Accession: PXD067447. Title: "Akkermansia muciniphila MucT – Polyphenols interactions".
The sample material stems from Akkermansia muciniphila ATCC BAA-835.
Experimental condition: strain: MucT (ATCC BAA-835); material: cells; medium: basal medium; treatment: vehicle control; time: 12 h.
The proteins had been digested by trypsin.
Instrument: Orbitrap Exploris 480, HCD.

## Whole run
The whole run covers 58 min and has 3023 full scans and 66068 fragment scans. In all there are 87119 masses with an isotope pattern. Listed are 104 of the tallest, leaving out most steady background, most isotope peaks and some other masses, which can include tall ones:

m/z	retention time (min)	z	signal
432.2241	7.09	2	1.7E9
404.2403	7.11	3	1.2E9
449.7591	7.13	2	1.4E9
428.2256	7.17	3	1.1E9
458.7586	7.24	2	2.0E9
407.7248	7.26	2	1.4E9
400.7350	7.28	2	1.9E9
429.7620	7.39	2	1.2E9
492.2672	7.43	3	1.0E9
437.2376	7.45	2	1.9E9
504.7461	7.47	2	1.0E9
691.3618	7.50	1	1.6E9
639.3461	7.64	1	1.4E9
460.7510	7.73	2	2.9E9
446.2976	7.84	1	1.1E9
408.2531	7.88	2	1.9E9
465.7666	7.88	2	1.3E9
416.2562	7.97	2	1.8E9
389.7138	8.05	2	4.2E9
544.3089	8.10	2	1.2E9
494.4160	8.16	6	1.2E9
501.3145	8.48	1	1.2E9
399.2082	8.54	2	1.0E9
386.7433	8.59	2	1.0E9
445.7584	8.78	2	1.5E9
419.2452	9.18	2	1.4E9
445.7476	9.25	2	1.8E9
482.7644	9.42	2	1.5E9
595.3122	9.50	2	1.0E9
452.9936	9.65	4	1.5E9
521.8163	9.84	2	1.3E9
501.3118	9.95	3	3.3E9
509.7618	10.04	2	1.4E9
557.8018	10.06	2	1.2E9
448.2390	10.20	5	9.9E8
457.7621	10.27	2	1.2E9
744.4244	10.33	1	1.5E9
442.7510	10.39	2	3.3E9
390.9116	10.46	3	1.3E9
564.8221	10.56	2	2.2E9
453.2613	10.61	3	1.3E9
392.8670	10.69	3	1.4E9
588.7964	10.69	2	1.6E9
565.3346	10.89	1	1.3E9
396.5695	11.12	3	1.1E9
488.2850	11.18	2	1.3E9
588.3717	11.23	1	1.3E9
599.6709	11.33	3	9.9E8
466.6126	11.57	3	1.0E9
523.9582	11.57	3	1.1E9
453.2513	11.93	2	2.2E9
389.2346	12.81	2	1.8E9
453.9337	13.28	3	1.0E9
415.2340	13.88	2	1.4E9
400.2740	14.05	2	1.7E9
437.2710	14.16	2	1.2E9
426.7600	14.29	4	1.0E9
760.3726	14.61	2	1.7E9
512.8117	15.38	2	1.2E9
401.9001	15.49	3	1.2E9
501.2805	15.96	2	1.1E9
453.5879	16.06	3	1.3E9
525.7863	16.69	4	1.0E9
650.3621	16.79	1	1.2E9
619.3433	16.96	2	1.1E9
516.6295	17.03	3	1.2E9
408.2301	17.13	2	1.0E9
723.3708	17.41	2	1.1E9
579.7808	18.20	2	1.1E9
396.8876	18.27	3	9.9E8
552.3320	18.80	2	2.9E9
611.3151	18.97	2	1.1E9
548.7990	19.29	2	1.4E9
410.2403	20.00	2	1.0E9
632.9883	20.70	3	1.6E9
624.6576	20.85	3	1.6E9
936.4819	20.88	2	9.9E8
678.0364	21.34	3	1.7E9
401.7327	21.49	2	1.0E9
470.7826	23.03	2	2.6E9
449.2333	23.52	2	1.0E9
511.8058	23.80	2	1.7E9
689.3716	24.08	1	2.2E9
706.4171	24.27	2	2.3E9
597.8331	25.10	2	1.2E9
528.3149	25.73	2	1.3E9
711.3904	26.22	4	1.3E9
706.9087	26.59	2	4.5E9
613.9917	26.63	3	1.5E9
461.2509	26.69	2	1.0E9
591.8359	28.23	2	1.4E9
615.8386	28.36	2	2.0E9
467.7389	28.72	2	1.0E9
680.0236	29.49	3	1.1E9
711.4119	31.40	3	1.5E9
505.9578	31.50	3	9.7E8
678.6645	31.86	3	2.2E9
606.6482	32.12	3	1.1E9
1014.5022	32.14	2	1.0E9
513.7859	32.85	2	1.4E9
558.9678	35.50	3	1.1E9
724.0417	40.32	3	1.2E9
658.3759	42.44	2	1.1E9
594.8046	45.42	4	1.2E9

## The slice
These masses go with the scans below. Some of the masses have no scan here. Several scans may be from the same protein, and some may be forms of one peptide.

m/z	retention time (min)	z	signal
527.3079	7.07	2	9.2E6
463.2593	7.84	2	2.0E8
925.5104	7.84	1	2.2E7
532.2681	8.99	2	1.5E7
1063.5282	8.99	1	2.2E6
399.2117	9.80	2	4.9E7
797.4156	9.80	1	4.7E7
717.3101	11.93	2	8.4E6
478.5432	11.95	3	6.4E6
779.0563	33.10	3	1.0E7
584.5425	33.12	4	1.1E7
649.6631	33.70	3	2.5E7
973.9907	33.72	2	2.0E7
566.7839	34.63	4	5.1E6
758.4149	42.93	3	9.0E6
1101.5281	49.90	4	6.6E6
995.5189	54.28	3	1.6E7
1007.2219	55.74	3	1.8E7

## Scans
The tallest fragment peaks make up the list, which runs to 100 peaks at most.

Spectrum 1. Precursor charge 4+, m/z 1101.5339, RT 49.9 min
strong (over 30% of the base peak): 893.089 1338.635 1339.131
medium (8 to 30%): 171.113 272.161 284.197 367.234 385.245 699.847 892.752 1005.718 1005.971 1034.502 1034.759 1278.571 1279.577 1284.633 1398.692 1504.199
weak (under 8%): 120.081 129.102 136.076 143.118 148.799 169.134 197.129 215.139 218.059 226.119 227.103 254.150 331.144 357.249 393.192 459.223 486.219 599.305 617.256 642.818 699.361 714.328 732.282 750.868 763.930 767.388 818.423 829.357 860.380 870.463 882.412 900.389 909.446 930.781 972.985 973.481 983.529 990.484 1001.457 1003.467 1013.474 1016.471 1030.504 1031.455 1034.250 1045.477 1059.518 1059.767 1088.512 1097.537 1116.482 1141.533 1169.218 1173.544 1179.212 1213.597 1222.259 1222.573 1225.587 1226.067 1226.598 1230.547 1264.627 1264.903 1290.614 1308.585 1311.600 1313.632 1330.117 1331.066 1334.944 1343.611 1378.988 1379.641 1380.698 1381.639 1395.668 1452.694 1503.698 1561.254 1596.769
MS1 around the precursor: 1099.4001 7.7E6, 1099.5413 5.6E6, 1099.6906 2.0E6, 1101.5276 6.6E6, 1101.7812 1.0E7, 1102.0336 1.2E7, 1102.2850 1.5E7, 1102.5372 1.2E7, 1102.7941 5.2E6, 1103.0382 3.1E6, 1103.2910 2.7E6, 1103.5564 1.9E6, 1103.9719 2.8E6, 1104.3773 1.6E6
Sequence: LGLTPSTAEIDDAICNIPEFQDDKGVFDPQKYDNFISMR
Confidence in the match: 90%
Labelled peaks:
| m/z | ion |
|---|---|
| 120.081 | immonium F |
| 136.076 | immonium Y |
| 143.118 | a2 |
| 171.113 | b2 |
| 254.150 | internal GLT-H2O |
| 272.161 | internal GLT |
| 284.197 | b3 |
| 331.144 | internal ICN |
| 357.249 | a4 |
| 367.234 | b4-H2O |
| 385.245 | b4 |
| 393.192 | y3 |
| 459.223 | internal VFDP |
| 486.219 | internal PSTAE |
| 599.305 | internal PSTAEI |
| 617.256 | internal PEFQD |
| 699.847 | y11++ |
| 732.282 | internal PEFQDD |
| 767.388 | y6 |
| 870.463 | b9 |
| 882.412 | y7 |
| 892.752 | y22+++ |
| 893.089 | y22+++ isotope |
| 972.985 | y16++ |
| 973.481 | y16++ isotope |
| 1030.504 | y17++ |
| 1045.477 | y8 |
| 1213.597 | b12 |
| 1225.587 | y20++ |
| 1284.633 | b13 |
| 1313.632 | b25-H2O++ |
| 1330.117 | y22-NH3++ |
| 1338.635 | y22++ |
| 1339.131 | y22++ isotope |
| 1398.692 | y11 |
| 1503.698 | y25++ |
| 1504.199 | y25++ isotope |
| 1596.769 | b16-H2O |

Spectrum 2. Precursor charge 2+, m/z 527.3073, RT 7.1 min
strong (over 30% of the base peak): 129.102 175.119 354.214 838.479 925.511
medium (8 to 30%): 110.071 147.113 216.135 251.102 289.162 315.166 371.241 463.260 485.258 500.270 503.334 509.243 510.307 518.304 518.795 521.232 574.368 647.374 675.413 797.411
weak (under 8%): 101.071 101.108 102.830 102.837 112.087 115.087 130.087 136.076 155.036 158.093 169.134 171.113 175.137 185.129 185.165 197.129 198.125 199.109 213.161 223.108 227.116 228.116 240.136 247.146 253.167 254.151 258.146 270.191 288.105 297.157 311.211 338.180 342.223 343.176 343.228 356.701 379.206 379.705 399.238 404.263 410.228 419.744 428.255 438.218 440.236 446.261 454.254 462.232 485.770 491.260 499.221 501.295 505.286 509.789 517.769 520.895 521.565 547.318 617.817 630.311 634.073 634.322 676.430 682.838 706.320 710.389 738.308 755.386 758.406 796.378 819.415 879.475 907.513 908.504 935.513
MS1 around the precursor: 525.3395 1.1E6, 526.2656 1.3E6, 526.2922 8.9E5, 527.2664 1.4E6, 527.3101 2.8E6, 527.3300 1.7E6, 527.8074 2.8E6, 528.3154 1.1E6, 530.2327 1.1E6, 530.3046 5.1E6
Sequence: KSYTAVTRK
Confidence in the match: 99%
Labelled peaks:
| m/z | ion |
|---|---|
| 101.108 | a1 |
| 112.087 | immonium R-NH3 |
| 129.102 | y1-H2O |
| 130.087 | y1-NH3 |
| 136.076 | immonium Y |
| 147.113 | y1 |
| 198.125 | b2-H2O |
| 199.109 | b2-NH3 |
| 216.135 | b2 |
| 404.263 | y3 |
| 419.744 | y7++ |
| 454.254 | b8++ |
| 462.232 | b4-H2O |
| 463.260 | y8++ |
| 503.334 | y4 |
| 518.304 | parent-H2O++ |
| 518.795 | parent-NH3++ |
| 574.368 | y5 |
| 675.413 | y6 |
| 838.479 | y7 |
| 907.513 | b8 |
| 925.511 | y8 |

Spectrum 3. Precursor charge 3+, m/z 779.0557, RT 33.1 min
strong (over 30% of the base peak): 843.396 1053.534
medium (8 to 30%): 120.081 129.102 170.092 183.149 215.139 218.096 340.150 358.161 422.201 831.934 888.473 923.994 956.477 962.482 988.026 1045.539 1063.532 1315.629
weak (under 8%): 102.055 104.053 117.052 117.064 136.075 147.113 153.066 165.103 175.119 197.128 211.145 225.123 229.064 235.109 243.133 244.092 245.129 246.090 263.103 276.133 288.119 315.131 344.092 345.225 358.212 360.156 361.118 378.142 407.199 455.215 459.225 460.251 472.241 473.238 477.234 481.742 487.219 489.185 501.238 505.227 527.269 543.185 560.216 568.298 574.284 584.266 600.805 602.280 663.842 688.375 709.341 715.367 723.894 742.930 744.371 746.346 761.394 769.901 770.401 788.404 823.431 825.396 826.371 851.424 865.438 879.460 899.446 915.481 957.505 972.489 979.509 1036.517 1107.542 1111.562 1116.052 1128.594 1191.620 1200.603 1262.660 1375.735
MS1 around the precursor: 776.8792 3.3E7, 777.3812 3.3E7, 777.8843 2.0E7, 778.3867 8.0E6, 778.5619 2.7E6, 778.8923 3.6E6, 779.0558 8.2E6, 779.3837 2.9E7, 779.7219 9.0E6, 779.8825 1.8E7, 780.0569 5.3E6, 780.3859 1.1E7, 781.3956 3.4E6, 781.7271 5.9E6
Sequence: NMDQAISEALAKTPGVC[+71.0371]KMEK
Confidence in the match: 75%
Could also be: anything else [25%]
Labelled peaks:
| m/z | ion |
|---|---|
| 102.055 | immonium E |
| 104.053 | immonium M |
| 129.102 | y1-H2O |
| 147.113 | y1 |
| 218.096 | a2 |
| 229.064 | b2-NH3 |
| 246.090 | b2 |
| 288.119 | internal SEA |
| 315.131 | internal DQA |
| 344.092 | b3-NH3 |
| 361.118 | b3 |
| 407.199 | y3 |
| 473.238 | y8-NH3++ |
| 481.742 | y8++ |
| 489.185 | b4 |
| 543.185 | b5-NH3 |
| 560.216 | b5 |
| 688.375 | y12++ |
| 709.341 | y5 |
| 723.894 | y13++ |
| 788.404 | y14++ |
| 823.431 | y15-NH3++ |
| 831.934 | y15++ |
| 865.438 | y7 |
| 879.460 | y16-H2O++ |
| 888.473 | y16++ |
| 915.481 | y17-NH3++ |
| 923.994 | y17++ |
| 956.477 | b18-NH3++ |
| 962.482 | y8 |
| 979.509 | y18-NH3++ |
| 988.026 | y18++ |
| 1036.517 | y19-H2O++ |
| 1045.539 | y19++ |
| 1063.532 | y9 |
| 1191.620 | y10 |
| 1262.660 | y11 |
| 1375.735 | y12 |

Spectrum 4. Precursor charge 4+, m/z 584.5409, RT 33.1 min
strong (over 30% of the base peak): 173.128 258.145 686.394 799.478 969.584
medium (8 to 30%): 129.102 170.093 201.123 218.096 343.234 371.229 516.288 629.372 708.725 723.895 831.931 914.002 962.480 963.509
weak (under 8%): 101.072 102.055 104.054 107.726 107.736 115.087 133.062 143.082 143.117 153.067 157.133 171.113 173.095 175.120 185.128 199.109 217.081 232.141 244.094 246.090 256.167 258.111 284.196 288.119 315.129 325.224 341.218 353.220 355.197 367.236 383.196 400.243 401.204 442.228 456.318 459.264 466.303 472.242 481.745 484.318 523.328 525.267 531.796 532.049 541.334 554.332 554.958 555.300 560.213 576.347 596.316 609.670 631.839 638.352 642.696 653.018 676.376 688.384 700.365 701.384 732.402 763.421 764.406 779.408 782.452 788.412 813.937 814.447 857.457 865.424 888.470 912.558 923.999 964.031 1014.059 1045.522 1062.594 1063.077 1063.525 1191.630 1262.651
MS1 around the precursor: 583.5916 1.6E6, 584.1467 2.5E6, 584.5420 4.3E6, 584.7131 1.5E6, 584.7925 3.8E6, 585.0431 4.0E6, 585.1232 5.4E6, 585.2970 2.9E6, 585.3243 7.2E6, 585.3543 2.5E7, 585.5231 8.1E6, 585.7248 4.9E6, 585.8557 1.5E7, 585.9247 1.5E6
Sequence: NMDQAISEALAKTPGVC[+71.0371]KMEK
Confidence in the match: 60%
Could also be: anything else [40%]
Labelled peaks:
| m/z | ion |
|---|---|
| 101.072 | immonium Q |
| 102.055 | immonium E |
| 104.054 | immonium M |
| 129.102 | y1-H2O |
| 218.096 | a2 |
| 246.090 | b2 |
| 258.145 | y2-H2O |
| 481.745 | y8++ |
| 554.958 | y15+++ |
| 560.213 | b5 |
| 596.316 | y10++ |
| 631.839 | y11++ |
| 688.384 | y12++ |
| 723.895 | y13++ |
| 779.408 | y14-H2O++ |
| 788.412 | y14++ |
| 831.931 | y15++ |
| 865.424 | y7 |
| 888.470 | y16++ |
| 923.999 | y17++ |
| 962.480 | y8 |
| 1045.522 | y19++ |
| 1063.525 | y9 |
| 1191.630 | y10 |
| 1262.651 | y11 |

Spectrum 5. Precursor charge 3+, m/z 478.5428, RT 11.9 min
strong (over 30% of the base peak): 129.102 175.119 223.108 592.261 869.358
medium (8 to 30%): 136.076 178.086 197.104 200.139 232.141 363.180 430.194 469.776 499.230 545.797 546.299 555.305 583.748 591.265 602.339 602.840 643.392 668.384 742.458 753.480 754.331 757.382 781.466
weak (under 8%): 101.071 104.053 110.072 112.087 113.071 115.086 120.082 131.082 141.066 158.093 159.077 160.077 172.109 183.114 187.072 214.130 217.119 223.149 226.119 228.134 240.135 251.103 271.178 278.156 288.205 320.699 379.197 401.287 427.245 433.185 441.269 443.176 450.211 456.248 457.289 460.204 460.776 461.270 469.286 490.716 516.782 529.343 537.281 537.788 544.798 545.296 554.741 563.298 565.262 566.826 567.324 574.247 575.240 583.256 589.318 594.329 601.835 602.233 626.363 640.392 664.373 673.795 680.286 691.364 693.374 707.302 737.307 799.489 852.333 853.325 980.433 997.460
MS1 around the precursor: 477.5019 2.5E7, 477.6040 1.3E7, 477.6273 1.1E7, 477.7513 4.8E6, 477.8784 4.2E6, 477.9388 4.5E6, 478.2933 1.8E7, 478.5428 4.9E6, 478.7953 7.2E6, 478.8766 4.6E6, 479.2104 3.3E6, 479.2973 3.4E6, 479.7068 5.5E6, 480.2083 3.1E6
Sequence: SYGEKDYNNMGR
Confidence in the match: 99%
Labelled peaks:
| m/z | ion |
|---|---|
| 104.053 | immonium M |
| 112.087 | immonium R-NH3 |
| 136.076 | immonium Y |
| 158.093 | y1-NH3 |
| 159.077 | internal GE-CO |
| 175.119 | y1 |
| 187.072 | internal GE |
| 223.108 | a2 |
| 232.141 | y2 |
| 251.103 | b2 |
| 363.180 | y3 |
| 430.194 | internal GEKD |
| 490.716 | y8-NH3++ |
| 499.230 | y8++ |
| 554.741 | y9-H2O++ |
| 565.262 | b5 |
| 583.256 | y10-H2O++ |
| 583.748 | y10-NH3++ |
| 591.265 | y5 |
| 592.261 | y10++ |
| 673.795 | y11++ |
| 680.286 | b6 |
| 737.307 | y6-NH3 |
| 754.331 | y6 |
| 852.333 | y7-NH3 |
| 869.358 | y7 |
| 980.433 | y8-NH3 |
| 997.460 | y8 |
Probable co-eluting peptide: GRVNQLIR, charge 2, m/z 478.29; its peaks: b2 214.130, y2 288.205, y3 401.287, b4 427.245, y4 529.343, y5 643.392, b6 668.384, y6 742.458, b7 781.466

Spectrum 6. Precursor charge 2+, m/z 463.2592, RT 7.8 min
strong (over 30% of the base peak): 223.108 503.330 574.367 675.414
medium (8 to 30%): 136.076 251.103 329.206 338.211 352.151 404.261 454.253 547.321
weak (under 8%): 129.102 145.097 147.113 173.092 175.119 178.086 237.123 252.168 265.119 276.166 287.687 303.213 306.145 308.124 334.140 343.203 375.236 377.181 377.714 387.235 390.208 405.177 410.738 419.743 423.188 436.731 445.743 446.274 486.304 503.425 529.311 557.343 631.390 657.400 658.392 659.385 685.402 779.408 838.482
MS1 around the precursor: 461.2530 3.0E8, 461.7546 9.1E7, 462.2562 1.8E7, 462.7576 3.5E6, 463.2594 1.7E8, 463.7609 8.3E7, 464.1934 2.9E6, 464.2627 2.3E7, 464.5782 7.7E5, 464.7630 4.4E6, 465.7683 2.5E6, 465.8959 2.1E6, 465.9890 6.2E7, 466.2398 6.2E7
Against scan 2, this peptide measures about 128.10 Da lighter. Recurring here: that scan's y1, y3, y4, y5, y6, y7 and y7++. Shifted by that mass, divided by the ion's charge: that scan's b8 to 779.408 (b7 here), b8++ to 390.208 (b7++ here).
Sequence: SYTAVTRK
Confidence in the match: 99%
Labelled peaks:
| m/z | ion |
|---|---|
| 129.102 | y1-H2O |
| 136.076 | immonium Y |
| 145.097 | internal TA-CO |
| 147.113 | y1 |
| 173.092 | internal TA |
| 223.108 | a2 |
| 237.123 | internal YT-CO |
| 251.103 | b2 |
| 252.168 | y4++ |
| 265.119 | internal YT |
| 287.687 | y5++ |
| 303.213 | y2 |
| 329.206 | y6-H2O++ |
| 334.140 | b3-H2O |
| 338.211 | y6++ |
| 352.151 | b3 |
| 387.235 | y3-NH3 |
| 390.208 | b7++ |
| 404.261 | y3 |
| 405.177 | b4-H2O |
| 410.738 | y7-H2O++ |
| 419.743 | y7++ |
| 423.188 | b4 |
| 454.253 | parent-H2O++ |
| 486.304 | y4-NH3 |
| 503.330 | y4 |
| 557.343 | y5-NH3 |
| 574.367 | y5 |
| 657.400 | y6-H2O |
| 658.392 | y6-NH3 |
| 675.414 | y6 |
| 779.408 | b7 |
| 838.482 | y7 |

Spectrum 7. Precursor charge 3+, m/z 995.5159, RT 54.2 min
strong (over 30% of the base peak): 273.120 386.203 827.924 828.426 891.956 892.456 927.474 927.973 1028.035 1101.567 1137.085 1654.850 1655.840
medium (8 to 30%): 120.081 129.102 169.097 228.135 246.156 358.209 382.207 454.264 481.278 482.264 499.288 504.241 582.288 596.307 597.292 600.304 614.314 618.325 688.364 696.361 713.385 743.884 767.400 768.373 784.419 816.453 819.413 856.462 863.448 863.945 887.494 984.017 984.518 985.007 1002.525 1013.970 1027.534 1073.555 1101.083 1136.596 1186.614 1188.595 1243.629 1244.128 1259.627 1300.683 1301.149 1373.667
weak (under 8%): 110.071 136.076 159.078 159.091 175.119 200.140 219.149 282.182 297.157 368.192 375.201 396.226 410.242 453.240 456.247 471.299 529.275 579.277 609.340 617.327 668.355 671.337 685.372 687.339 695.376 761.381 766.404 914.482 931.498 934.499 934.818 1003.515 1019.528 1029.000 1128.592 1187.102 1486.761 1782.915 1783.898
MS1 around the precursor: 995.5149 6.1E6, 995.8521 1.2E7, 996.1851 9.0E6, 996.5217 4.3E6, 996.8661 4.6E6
Sequence: SANLLDVAFSLAGAPALNADADAKAIEEAR
Confidence in the match: 99%
Labelled peaks:
| m/z | ion |
|---|---|
| 120.081 | immonium F |
| 159.078 | b2 |
| 169.097 | internal AP |
| 175.119 | y1 |
| 200.140 | internal AK |
| 228.135 | internal NL |
| 246.156 | y2 |
| 273.120 | b3 |
| 282.182 | internal PAL |
| 297.157 | internal AGAP |
| 358.209 | a4 |
| 368.192 | b4-H2O |
| 375.201 | y3 |
| 386.203 | b4 |
| 396.226 | internal PALN |
| 456.247 | internal NLLD |
| 481.278 | b5-H2O |
| 482.264 | b5-NH3 |
| 499.288 | b5 |
| 504.241 | y4 |
| 582.288 | internal PALNAD |
| 596.307 | b6-H2O |
| 597.292 | b6-NH3 |
| 600.304 | y5-NH3 |
| 614.314 | b6 |
| 617.327 | y5 |
| 671.337 | y6-NH3 |
| 687.339 | y13++ |
| 688.364 | y6 |
| 695.376 | b7-H2O |
| 696.361 | b7-NH3 |
| 713.385 | b7 |
| 743.884 | y14++ |
| 766.404 | b8-H2O |
| 767.400 | b8-NH3 |
| 784.419 | b8 |
| 816.453 | y7 |
| 819.413 | y16-NH3++ |
| 827.924 | y16++ |
| 828.426 | y16++ isotope |
| 863.448 | y17++ |
| 863.945 | y17++ isotope |
| 887.494 | y8 |
| 891.956 | y18++ |
| 892.456 | y18++ isotope |
| 927.474 | y19++ |
| 927.973 | y19++ isotope |
| 931.498 | b9 |
| 984.017 | y20++ |
| 984.518 | y9-H2O |
| 1002.525 | y9 |
| 1027.534 | y21++ |
| 1028.035 | y21++ isotope |
| 1073.555 | y10 |
| 1101.083 | y22++ |
| 1136.596 | y23++ |
| 1188.595 | y11 |
| 1243.629 | y25++ |
| 1244.128 | y25++ isotope |
| 1259.627 | y12 |
| 1373.667 | y13 |
| 1486.761 | y14 |
| 1654.850 | y16 |
| 1655.840 | y16 isotope |
| 1782.915 | y18 |

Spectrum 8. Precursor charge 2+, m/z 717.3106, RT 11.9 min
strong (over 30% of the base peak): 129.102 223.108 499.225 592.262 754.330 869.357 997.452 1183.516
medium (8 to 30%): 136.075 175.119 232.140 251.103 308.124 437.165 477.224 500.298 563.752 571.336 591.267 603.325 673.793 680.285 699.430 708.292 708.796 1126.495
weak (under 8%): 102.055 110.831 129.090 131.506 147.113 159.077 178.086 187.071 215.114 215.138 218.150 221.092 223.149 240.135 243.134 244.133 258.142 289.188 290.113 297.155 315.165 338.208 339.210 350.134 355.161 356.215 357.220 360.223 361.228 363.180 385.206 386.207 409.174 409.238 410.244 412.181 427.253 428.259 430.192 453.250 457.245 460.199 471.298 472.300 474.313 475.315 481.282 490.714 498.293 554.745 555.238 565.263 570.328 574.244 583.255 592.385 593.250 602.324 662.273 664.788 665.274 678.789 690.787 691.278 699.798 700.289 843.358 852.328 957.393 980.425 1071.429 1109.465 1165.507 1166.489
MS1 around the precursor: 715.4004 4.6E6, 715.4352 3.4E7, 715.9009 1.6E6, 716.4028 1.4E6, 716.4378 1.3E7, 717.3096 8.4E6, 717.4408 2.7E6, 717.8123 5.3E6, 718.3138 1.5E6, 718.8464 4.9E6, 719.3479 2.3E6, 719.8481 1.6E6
The same neutral mass as scan 5, at another charge and at about the same time. Shared peaks include scan 5's y3, y5, y6, y7, y8, y8++, y10++ and y11++.
Sequence: SYGEKDYNNMGR
Confidence in the match: 99%
Labelled peaks:
| m/z | ion |
|---|---|
| 102.055 | immonium E |
| 136.075 | immonium Y |
| 159.077 | internal GE-CO |
| 175.119 | y1 |
| 187.071 | internal GE |
| 215.114 | y2-NH3 |
| 221.092 | internal YG |
| 223.108 | a2 |
| 232.140 | y2 |
| 240.135 | internal EK-H2O |
| 251.103 | b2 |
| 258.142 | internal EK |
| 290.113 | b3-H2O |
| 297.155 | internal GEK-H2O |
| 308.124 | b3 |
| 315.165 | internal GEK |
| 350.134 | internal YGE |
| 363.180 | y3 |
| 409.174 | a4 |
| 430.192 | internal GEKD |
| 437.165 | b4 |
| 460.199 | y4-NH3 |
| 477.224 | y4 |
| 490.714 | y8-NH3++ |
| 499.225 | y8++ |
| 554.745 | y9-H2O++ |
| 555.238 | y9-NH3++ |
| 563.752 | y9++ |
| 565.263 | b5 |
| 574.244 | y5-NH3 |
| 583.255 | y10-H2O++ |
| 591.267 | y5 |
| 592.262 | y10++ |
| 662.273 | b6-H2O |
| 664.788 | y11-H2O++ |
| 665.274 | y11-NH3++ |
| 673.793 | y11++ |
| 680.285 | b6 |
| 708.796 | parent-NH3++ |
| 754.330 | y6 |
| 843.358 | b7 |
| 852.328 | y7-NH3 |
| 869.357 | y7 |
| 957.393 | b8 |
| 980.425 | y8-NH3 |
| 997.452 | y8 |
| 1071.429 | b9 |
| 1109.465 | y9-NH3 |
| 1126.495 | y9 |
| 1165.507 | y10-H2O |
| 1166.489 | y10-NH3 |
| 1183.516 | y10 |

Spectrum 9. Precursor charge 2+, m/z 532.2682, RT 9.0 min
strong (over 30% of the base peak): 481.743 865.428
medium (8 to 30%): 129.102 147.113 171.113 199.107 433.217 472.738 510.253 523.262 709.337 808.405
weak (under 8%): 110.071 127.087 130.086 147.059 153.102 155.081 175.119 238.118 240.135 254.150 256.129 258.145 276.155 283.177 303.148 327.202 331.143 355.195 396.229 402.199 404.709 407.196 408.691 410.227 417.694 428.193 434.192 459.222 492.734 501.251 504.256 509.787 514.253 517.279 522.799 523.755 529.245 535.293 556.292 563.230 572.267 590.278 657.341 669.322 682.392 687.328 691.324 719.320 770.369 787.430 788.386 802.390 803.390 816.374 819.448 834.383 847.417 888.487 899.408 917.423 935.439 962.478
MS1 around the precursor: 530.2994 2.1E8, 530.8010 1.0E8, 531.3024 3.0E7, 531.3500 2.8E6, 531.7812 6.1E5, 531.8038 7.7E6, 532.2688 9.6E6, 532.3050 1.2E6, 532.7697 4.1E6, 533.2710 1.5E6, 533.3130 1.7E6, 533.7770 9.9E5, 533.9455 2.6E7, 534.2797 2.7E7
Sequence: TPGVC[+71.0371]KMEK
Confidence in the match: 90%
Labelled peaks:
| m/z | ion |
|---|---|
| 127.087 | internal PG-CO |
| 129.102 | y1-H2O |
| 130.086 | y1-NH3 |
| 147.113 | y1 |
| 155.081 | internal PG |
| 171.113 | a2 |
| 199.107 | b2 |
| 238.118 | b3-H2O |
| 254.150 | internal PGV |
| 256.129 | b3 |
| 258.145 | y2-H2O |
| 276.155 | y2 |
| 303.148 | internal C[+71.0371]K |
| 327.202 | a4 |
| 331.143 | internal GVC[+71.0371] |
| 355.195 | b4 |
| 404.709 | y6++ |
| 407.196 | y3 |
| 433.217 | y7++ |
| 434.192 | internal C[+71.0371]KM |
| 472.738 | y8-H2O++ |
| 481.743 | y8++ |
| 501.251 | a5 |
| 517.279 | y4-H2O |
| 523.262 | parent-H2O++ |
| 523.755 | parent-NH3++ |
| 529.245 | b5 |
| 535.293 | y4 |
| 556.292 | internal PGVC[+71.0371]K |
| 563.230 | internal C[+71.0371]KME |
| 657.341 | b6 |
| 687.328 | internal PGVC[+71.0371]KM |
| 691.324 | y5-H2O |
| 709.337 | y5 |
| 770.369 | b7-H2O |
| 788.386 | b7 |
| 808.405 | y6 |
| 847.417 | y7-H2O |
| 865.428 | y7 |
| 899.408 | b8-H2O |
| 917.423 | b8 |
| 962.478 | y8 |

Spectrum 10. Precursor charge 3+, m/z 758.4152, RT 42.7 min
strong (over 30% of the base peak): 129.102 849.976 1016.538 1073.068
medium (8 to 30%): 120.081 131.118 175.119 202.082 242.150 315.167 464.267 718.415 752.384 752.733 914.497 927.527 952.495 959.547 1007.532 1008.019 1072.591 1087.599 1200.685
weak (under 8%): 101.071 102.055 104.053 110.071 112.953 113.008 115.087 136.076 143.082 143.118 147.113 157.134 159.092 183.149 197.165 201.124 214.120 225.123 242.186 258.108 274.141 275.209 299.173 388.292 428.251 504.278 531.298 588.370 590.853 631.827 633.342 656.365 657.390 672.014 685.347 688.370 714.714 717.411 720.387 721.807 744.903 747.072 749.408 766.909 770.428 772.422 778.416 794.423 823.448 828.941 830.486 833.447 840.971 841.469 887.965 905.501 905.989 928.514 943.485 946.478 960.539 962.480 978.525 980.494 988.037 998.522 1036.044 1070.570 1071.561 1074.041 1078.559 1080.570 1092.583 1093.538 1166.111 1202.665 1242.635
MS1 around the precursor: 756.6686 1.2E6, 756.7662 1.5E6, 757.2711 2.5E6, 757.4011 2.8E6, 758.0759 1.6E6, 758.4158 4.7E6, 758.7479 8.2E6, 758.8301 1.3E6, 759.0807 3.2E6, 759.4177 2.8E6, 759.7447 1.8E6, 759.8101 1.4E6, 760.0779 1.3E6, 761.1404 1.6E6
Sequence: KLQEELLRGLMEDTISLER
Confidence in the match: 99%
Labelled peaks:
| m/z | ion |
|---|---|
| 101.071 | immonium Q |
| 102.055 | immonium E |
| 104.053 | immonium M |
| 175.119 | y1 |
| 242.186 | b2 |
| 504.278 | y4 |
| 590.853 | b10++ |
| 656.365 | b11++ |
| 718.415 | y6 |
| 752.733 | parent-NH3+++ |
| 766.909 | y13++ |
| 778.416 | b13++ |
| 823.448 | y14++ |
| 828.941 | b14++ |
| 833.447 | y7 |
| 887.965 | y15++ |
| 943.485 | y16-H2O++ |
| 952.495 | y16++ |
| 962.480 | y8 |
| 1007.532 | y17-H2O++ |
| 1008.019 | y17-NH3++ |
| 1016.538 | y17++ |
| 1073.068 | y18++ |
| 1093.538 | y9 |
Probable co-eluting peptide: SNILQELEAEIKK, charge 2, m/z 757.93; its peaks: y1 147.113, b2 202.082, y2 275.209, b3 315.167, y3 388.292, b4 428.251, y5 588.370, y6 717.411, y8 959.547, b9 998.522, y9 1087.599, y10 1200.685

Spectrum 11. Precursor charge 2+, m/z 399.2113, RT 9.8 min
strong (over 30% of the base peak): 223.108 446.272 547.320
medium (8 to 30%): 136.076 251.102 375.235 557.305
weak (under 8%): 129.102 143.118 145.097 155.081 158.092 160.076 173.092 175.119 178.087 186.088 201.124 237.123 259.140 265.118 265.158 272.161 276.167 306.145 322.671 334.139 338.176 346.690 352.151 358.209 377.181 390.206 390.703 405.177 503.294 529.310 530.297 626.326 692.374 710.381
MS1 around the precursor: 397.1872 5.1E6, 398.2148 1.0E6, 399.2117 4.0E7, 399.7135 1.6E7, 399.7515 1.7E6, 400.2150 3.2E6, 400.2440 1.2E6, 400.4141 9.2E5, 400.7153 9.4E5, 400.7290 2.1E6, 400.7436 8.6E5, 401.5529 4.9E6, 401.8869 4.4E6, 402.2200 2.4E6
Relative to scan 6, the neutral mass is about 128.10 Da lighter. The peaks in common include that scan's b2 and b3. Shifted by that mass: that scan's y2 to 175.119 (y1 here), y3 to 276.167 (y2 here), y4 to 375.235 (y3 here), y5 to 446.272 (y4 here), y6 to 547.320 (y5 here).
Sequence: SYTAVTR
Confidence in the match: 99%
Labelled peaks:
| m/z | ion |
|---|---|
| 136.076 | immonium Y |
| 145.097 | internal TA-CO |
| 155.081 | internal TA-H2O |
| 158.092 | y1-NH3 |
| 173.092 | internal TA |
| 175.119 | y1 |
| 201.124 | internal VT |
| 223.108 | a2 |
| 237.123 | internal YT-CO |
| 251.102 | b2 |
| 259.140 | y2-NH3 |
| 265.118 | internal YT |
| 265.158 | y5-H2O++ |
| 272.161 | internal TAV |
| 276.167 | y2 |
| 334.139 | b3-H2O |
| 346.690 | y6-H2O++ |
| 352.151 | b3 |
| 358.209 | y3-NH3 |
| 375.235 | y3 |
| 390.206 | parent-H2O++ |
| 405.177 | b4-H2O |
| 446.272 | y4 |
| 529.310 | y5-H2O |
| 530.297 | y5-NH3 |
| 547.320 | y5 |
| 692.374 | y6-H2O |
| 710.381 | y6 |

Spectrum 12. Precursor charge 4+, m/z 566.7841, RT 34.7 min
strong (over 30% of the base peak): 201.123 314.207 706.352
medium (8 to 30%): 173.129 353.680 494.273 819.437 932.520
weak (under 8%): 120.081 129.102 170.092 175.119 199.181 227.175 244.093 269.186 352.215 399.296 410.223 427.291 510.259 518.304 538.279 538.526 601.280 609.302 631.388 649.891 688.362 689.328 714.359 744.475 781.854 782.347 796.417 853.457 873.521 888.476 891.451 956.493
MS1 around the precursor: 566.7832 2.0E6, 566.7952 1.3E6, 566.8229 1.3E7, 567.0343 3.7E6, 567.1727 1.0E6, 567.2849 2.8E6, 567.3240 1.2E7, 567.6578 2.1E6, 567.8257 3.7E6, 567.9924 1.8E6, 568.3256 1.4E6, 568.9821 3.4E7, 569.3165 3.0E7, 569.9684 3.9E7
Sequence: NMDQAISEALAKTPGVCKMEK
Confidence in the match: 60%
Could also be: anything else [40%]
Labelled peaks:
| m/z | ion |
|---|---|
| 129.102 | y1-H2O |
| 688.362 | y13++ |
| 796.417 | y15++ |
| 888.476 | y17++ |
| 891.451 | y8 |
Probable co-eluting peptide: SLLIPDTFAR, charge 2, m/z 566.82; its peaks: y1 175.119, b2 201.123, b3 314.207, b4 427.291, y4 494.273, y5 609.302, y6 706.352, y7 819.437, y8 932.520

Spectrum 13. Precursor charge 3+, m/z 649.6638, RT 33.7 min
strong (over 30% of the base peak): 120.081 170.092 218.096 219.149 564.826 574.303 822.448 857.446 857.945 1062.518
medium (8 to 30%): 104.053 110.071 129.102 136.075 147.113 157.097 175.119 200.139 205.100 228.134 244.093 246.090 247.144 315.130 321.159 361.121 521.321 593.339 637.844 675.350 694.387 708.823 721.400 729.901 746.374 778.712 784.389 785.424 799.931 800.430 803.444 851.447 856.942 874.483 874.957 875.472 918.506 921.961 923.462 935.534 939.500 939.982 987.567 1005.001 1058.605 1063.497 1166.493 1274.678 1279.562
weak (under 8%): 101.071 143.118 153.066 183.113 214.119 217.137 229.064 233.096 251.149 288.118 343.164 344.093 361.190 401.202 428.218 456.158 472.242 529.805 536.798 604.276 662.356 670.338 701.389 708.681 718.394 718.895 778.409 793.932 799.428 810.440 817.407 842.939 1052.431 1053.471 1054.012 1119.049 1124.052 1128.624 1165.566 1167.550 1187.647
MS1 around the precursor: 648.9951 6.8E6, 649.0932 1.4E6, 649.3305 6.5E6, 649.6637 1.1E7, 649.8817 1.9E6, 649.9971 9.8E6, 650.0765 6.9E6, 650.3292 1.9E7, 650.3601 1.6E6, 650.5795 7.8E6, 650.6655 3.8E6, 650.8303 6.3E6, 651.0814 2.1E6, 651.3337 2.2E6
Sequence: NMDQAISEALAKTPGVC[+71.0371]K
Confidence in the match: 90%
Labelled peaks:
| m/z | ion |
|---|---|
| 101.071 | immonium Q |
| 104.053 | immonium M |
| 129.102 | y1-H2O |
| 147.113 | y1 |
| 218.096 | a2 |
| 229.064 | b2-NH3 |
| 246.090 | b2 |
| 288.118 | internal SEA |
| 315.130 | internal DQA |
| 321.159 | y2 |
| 344.093 | b3-NH3 |
| 361.121 | b3 |
| 401.202 | internal AISE |
| 428.218 | internal DQAI |
| 529.805 | y10++ |
| 574.303 | y5 |
| 637.844 | y12++ |
| 675.350 | y6 |
| 694.387 | y13++ |
| 729.901 | y14++ |
| 793.932 | y15++ |
| 803.444 | y7 |
| 842.939 | y16-NH3++ |
| 851.447 | y16++ |
| 874.483 | y8 |
| 987.567 | y9 |
| 1058.605 | y10 |
| 1187.647 | y11 |
| 1274.678 | y12 |

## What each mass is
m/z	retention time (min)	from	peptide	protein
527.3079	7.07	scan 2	KSYTAVTRK	Uncharacterized protein (B2ULN2)
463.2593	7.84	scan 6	SYTAVTRK	Uncharacterized protein (B2ULN2)
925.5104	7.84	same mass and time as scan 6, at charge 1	SYTAVTRK	Uncharacterized protein (B2ULN2)
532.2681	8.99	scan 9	TPGVC[+71.0371]KMEK	Uncharacterized protein (B2ULN2)
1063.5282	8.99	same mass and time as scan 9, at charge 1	TPGVC[+71.0371]KMEK	Uncharacterized protein (B2ULN2)
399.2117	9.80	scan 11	SYTAVTR	Uncharacterized protein (B2ULN2)
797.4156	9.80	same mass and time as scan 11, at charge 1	SYTAVTR	Uncharacterized protein (B2ULN2)
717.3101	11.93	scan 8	SYGEKDYNNMGR	Uncharacterized protein (B2ULN2)
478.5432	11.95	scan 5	SYGEKDYNNMGR	Uncharacterized protein (B2ULN2)
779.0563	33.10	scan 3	NMDQAISEALAKTPGVC[+71.0371]KMEK (uncertain)	Uncharacterized protein (B2ULN2), if the peptide is right
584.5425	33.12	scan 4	NMDQAISEALAKTPGVC[+71.0371]KMEK (uncertain)	Uncharacterized protein (B2ULN2), if the peptide is right
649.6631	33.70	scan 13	NMDQAISEALAKTPGVC[+71.0371]K	Uncharacterized protein (B2ULN2)
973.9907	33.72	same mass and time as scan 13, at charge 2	NMDQAISEALAKTPGVC[+71.0371]K	Uncharacterized protein (B2ULN2)
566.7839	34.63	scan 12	NMDQAISEALAKTPGVCKMEK (uncertain)	Uncharacterized protein (B2ULN2), if the peptide is right
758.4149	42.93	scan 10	KLQEELLRGLMEDTISLER	Uncharacterized protein (B2ULN2)
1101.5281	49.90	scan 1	LGLTPSTAEIDDAICNIPEFQDDKGVFDPQKYDNFISMR	Uncharacterized protein (B2ULN2)
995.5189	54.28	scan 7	SANLLDVAFSLAGAPALNADADAKAIEEAR	Uncharacterized protein (B2ULN2)
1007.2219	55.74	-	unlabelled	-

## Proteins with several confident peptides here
- Scans 1, 2, 5, 6, 7, 8, 9, 10, 11 and 13: 9 peptides of Uncharacterized protein (Amuc_1599, B2ULN2). These scans cover residues 50-61, 118-156, 162-180, 294-323 and 342-371 of its 591 residues. Scans 3, 4 and 12 may belong here too.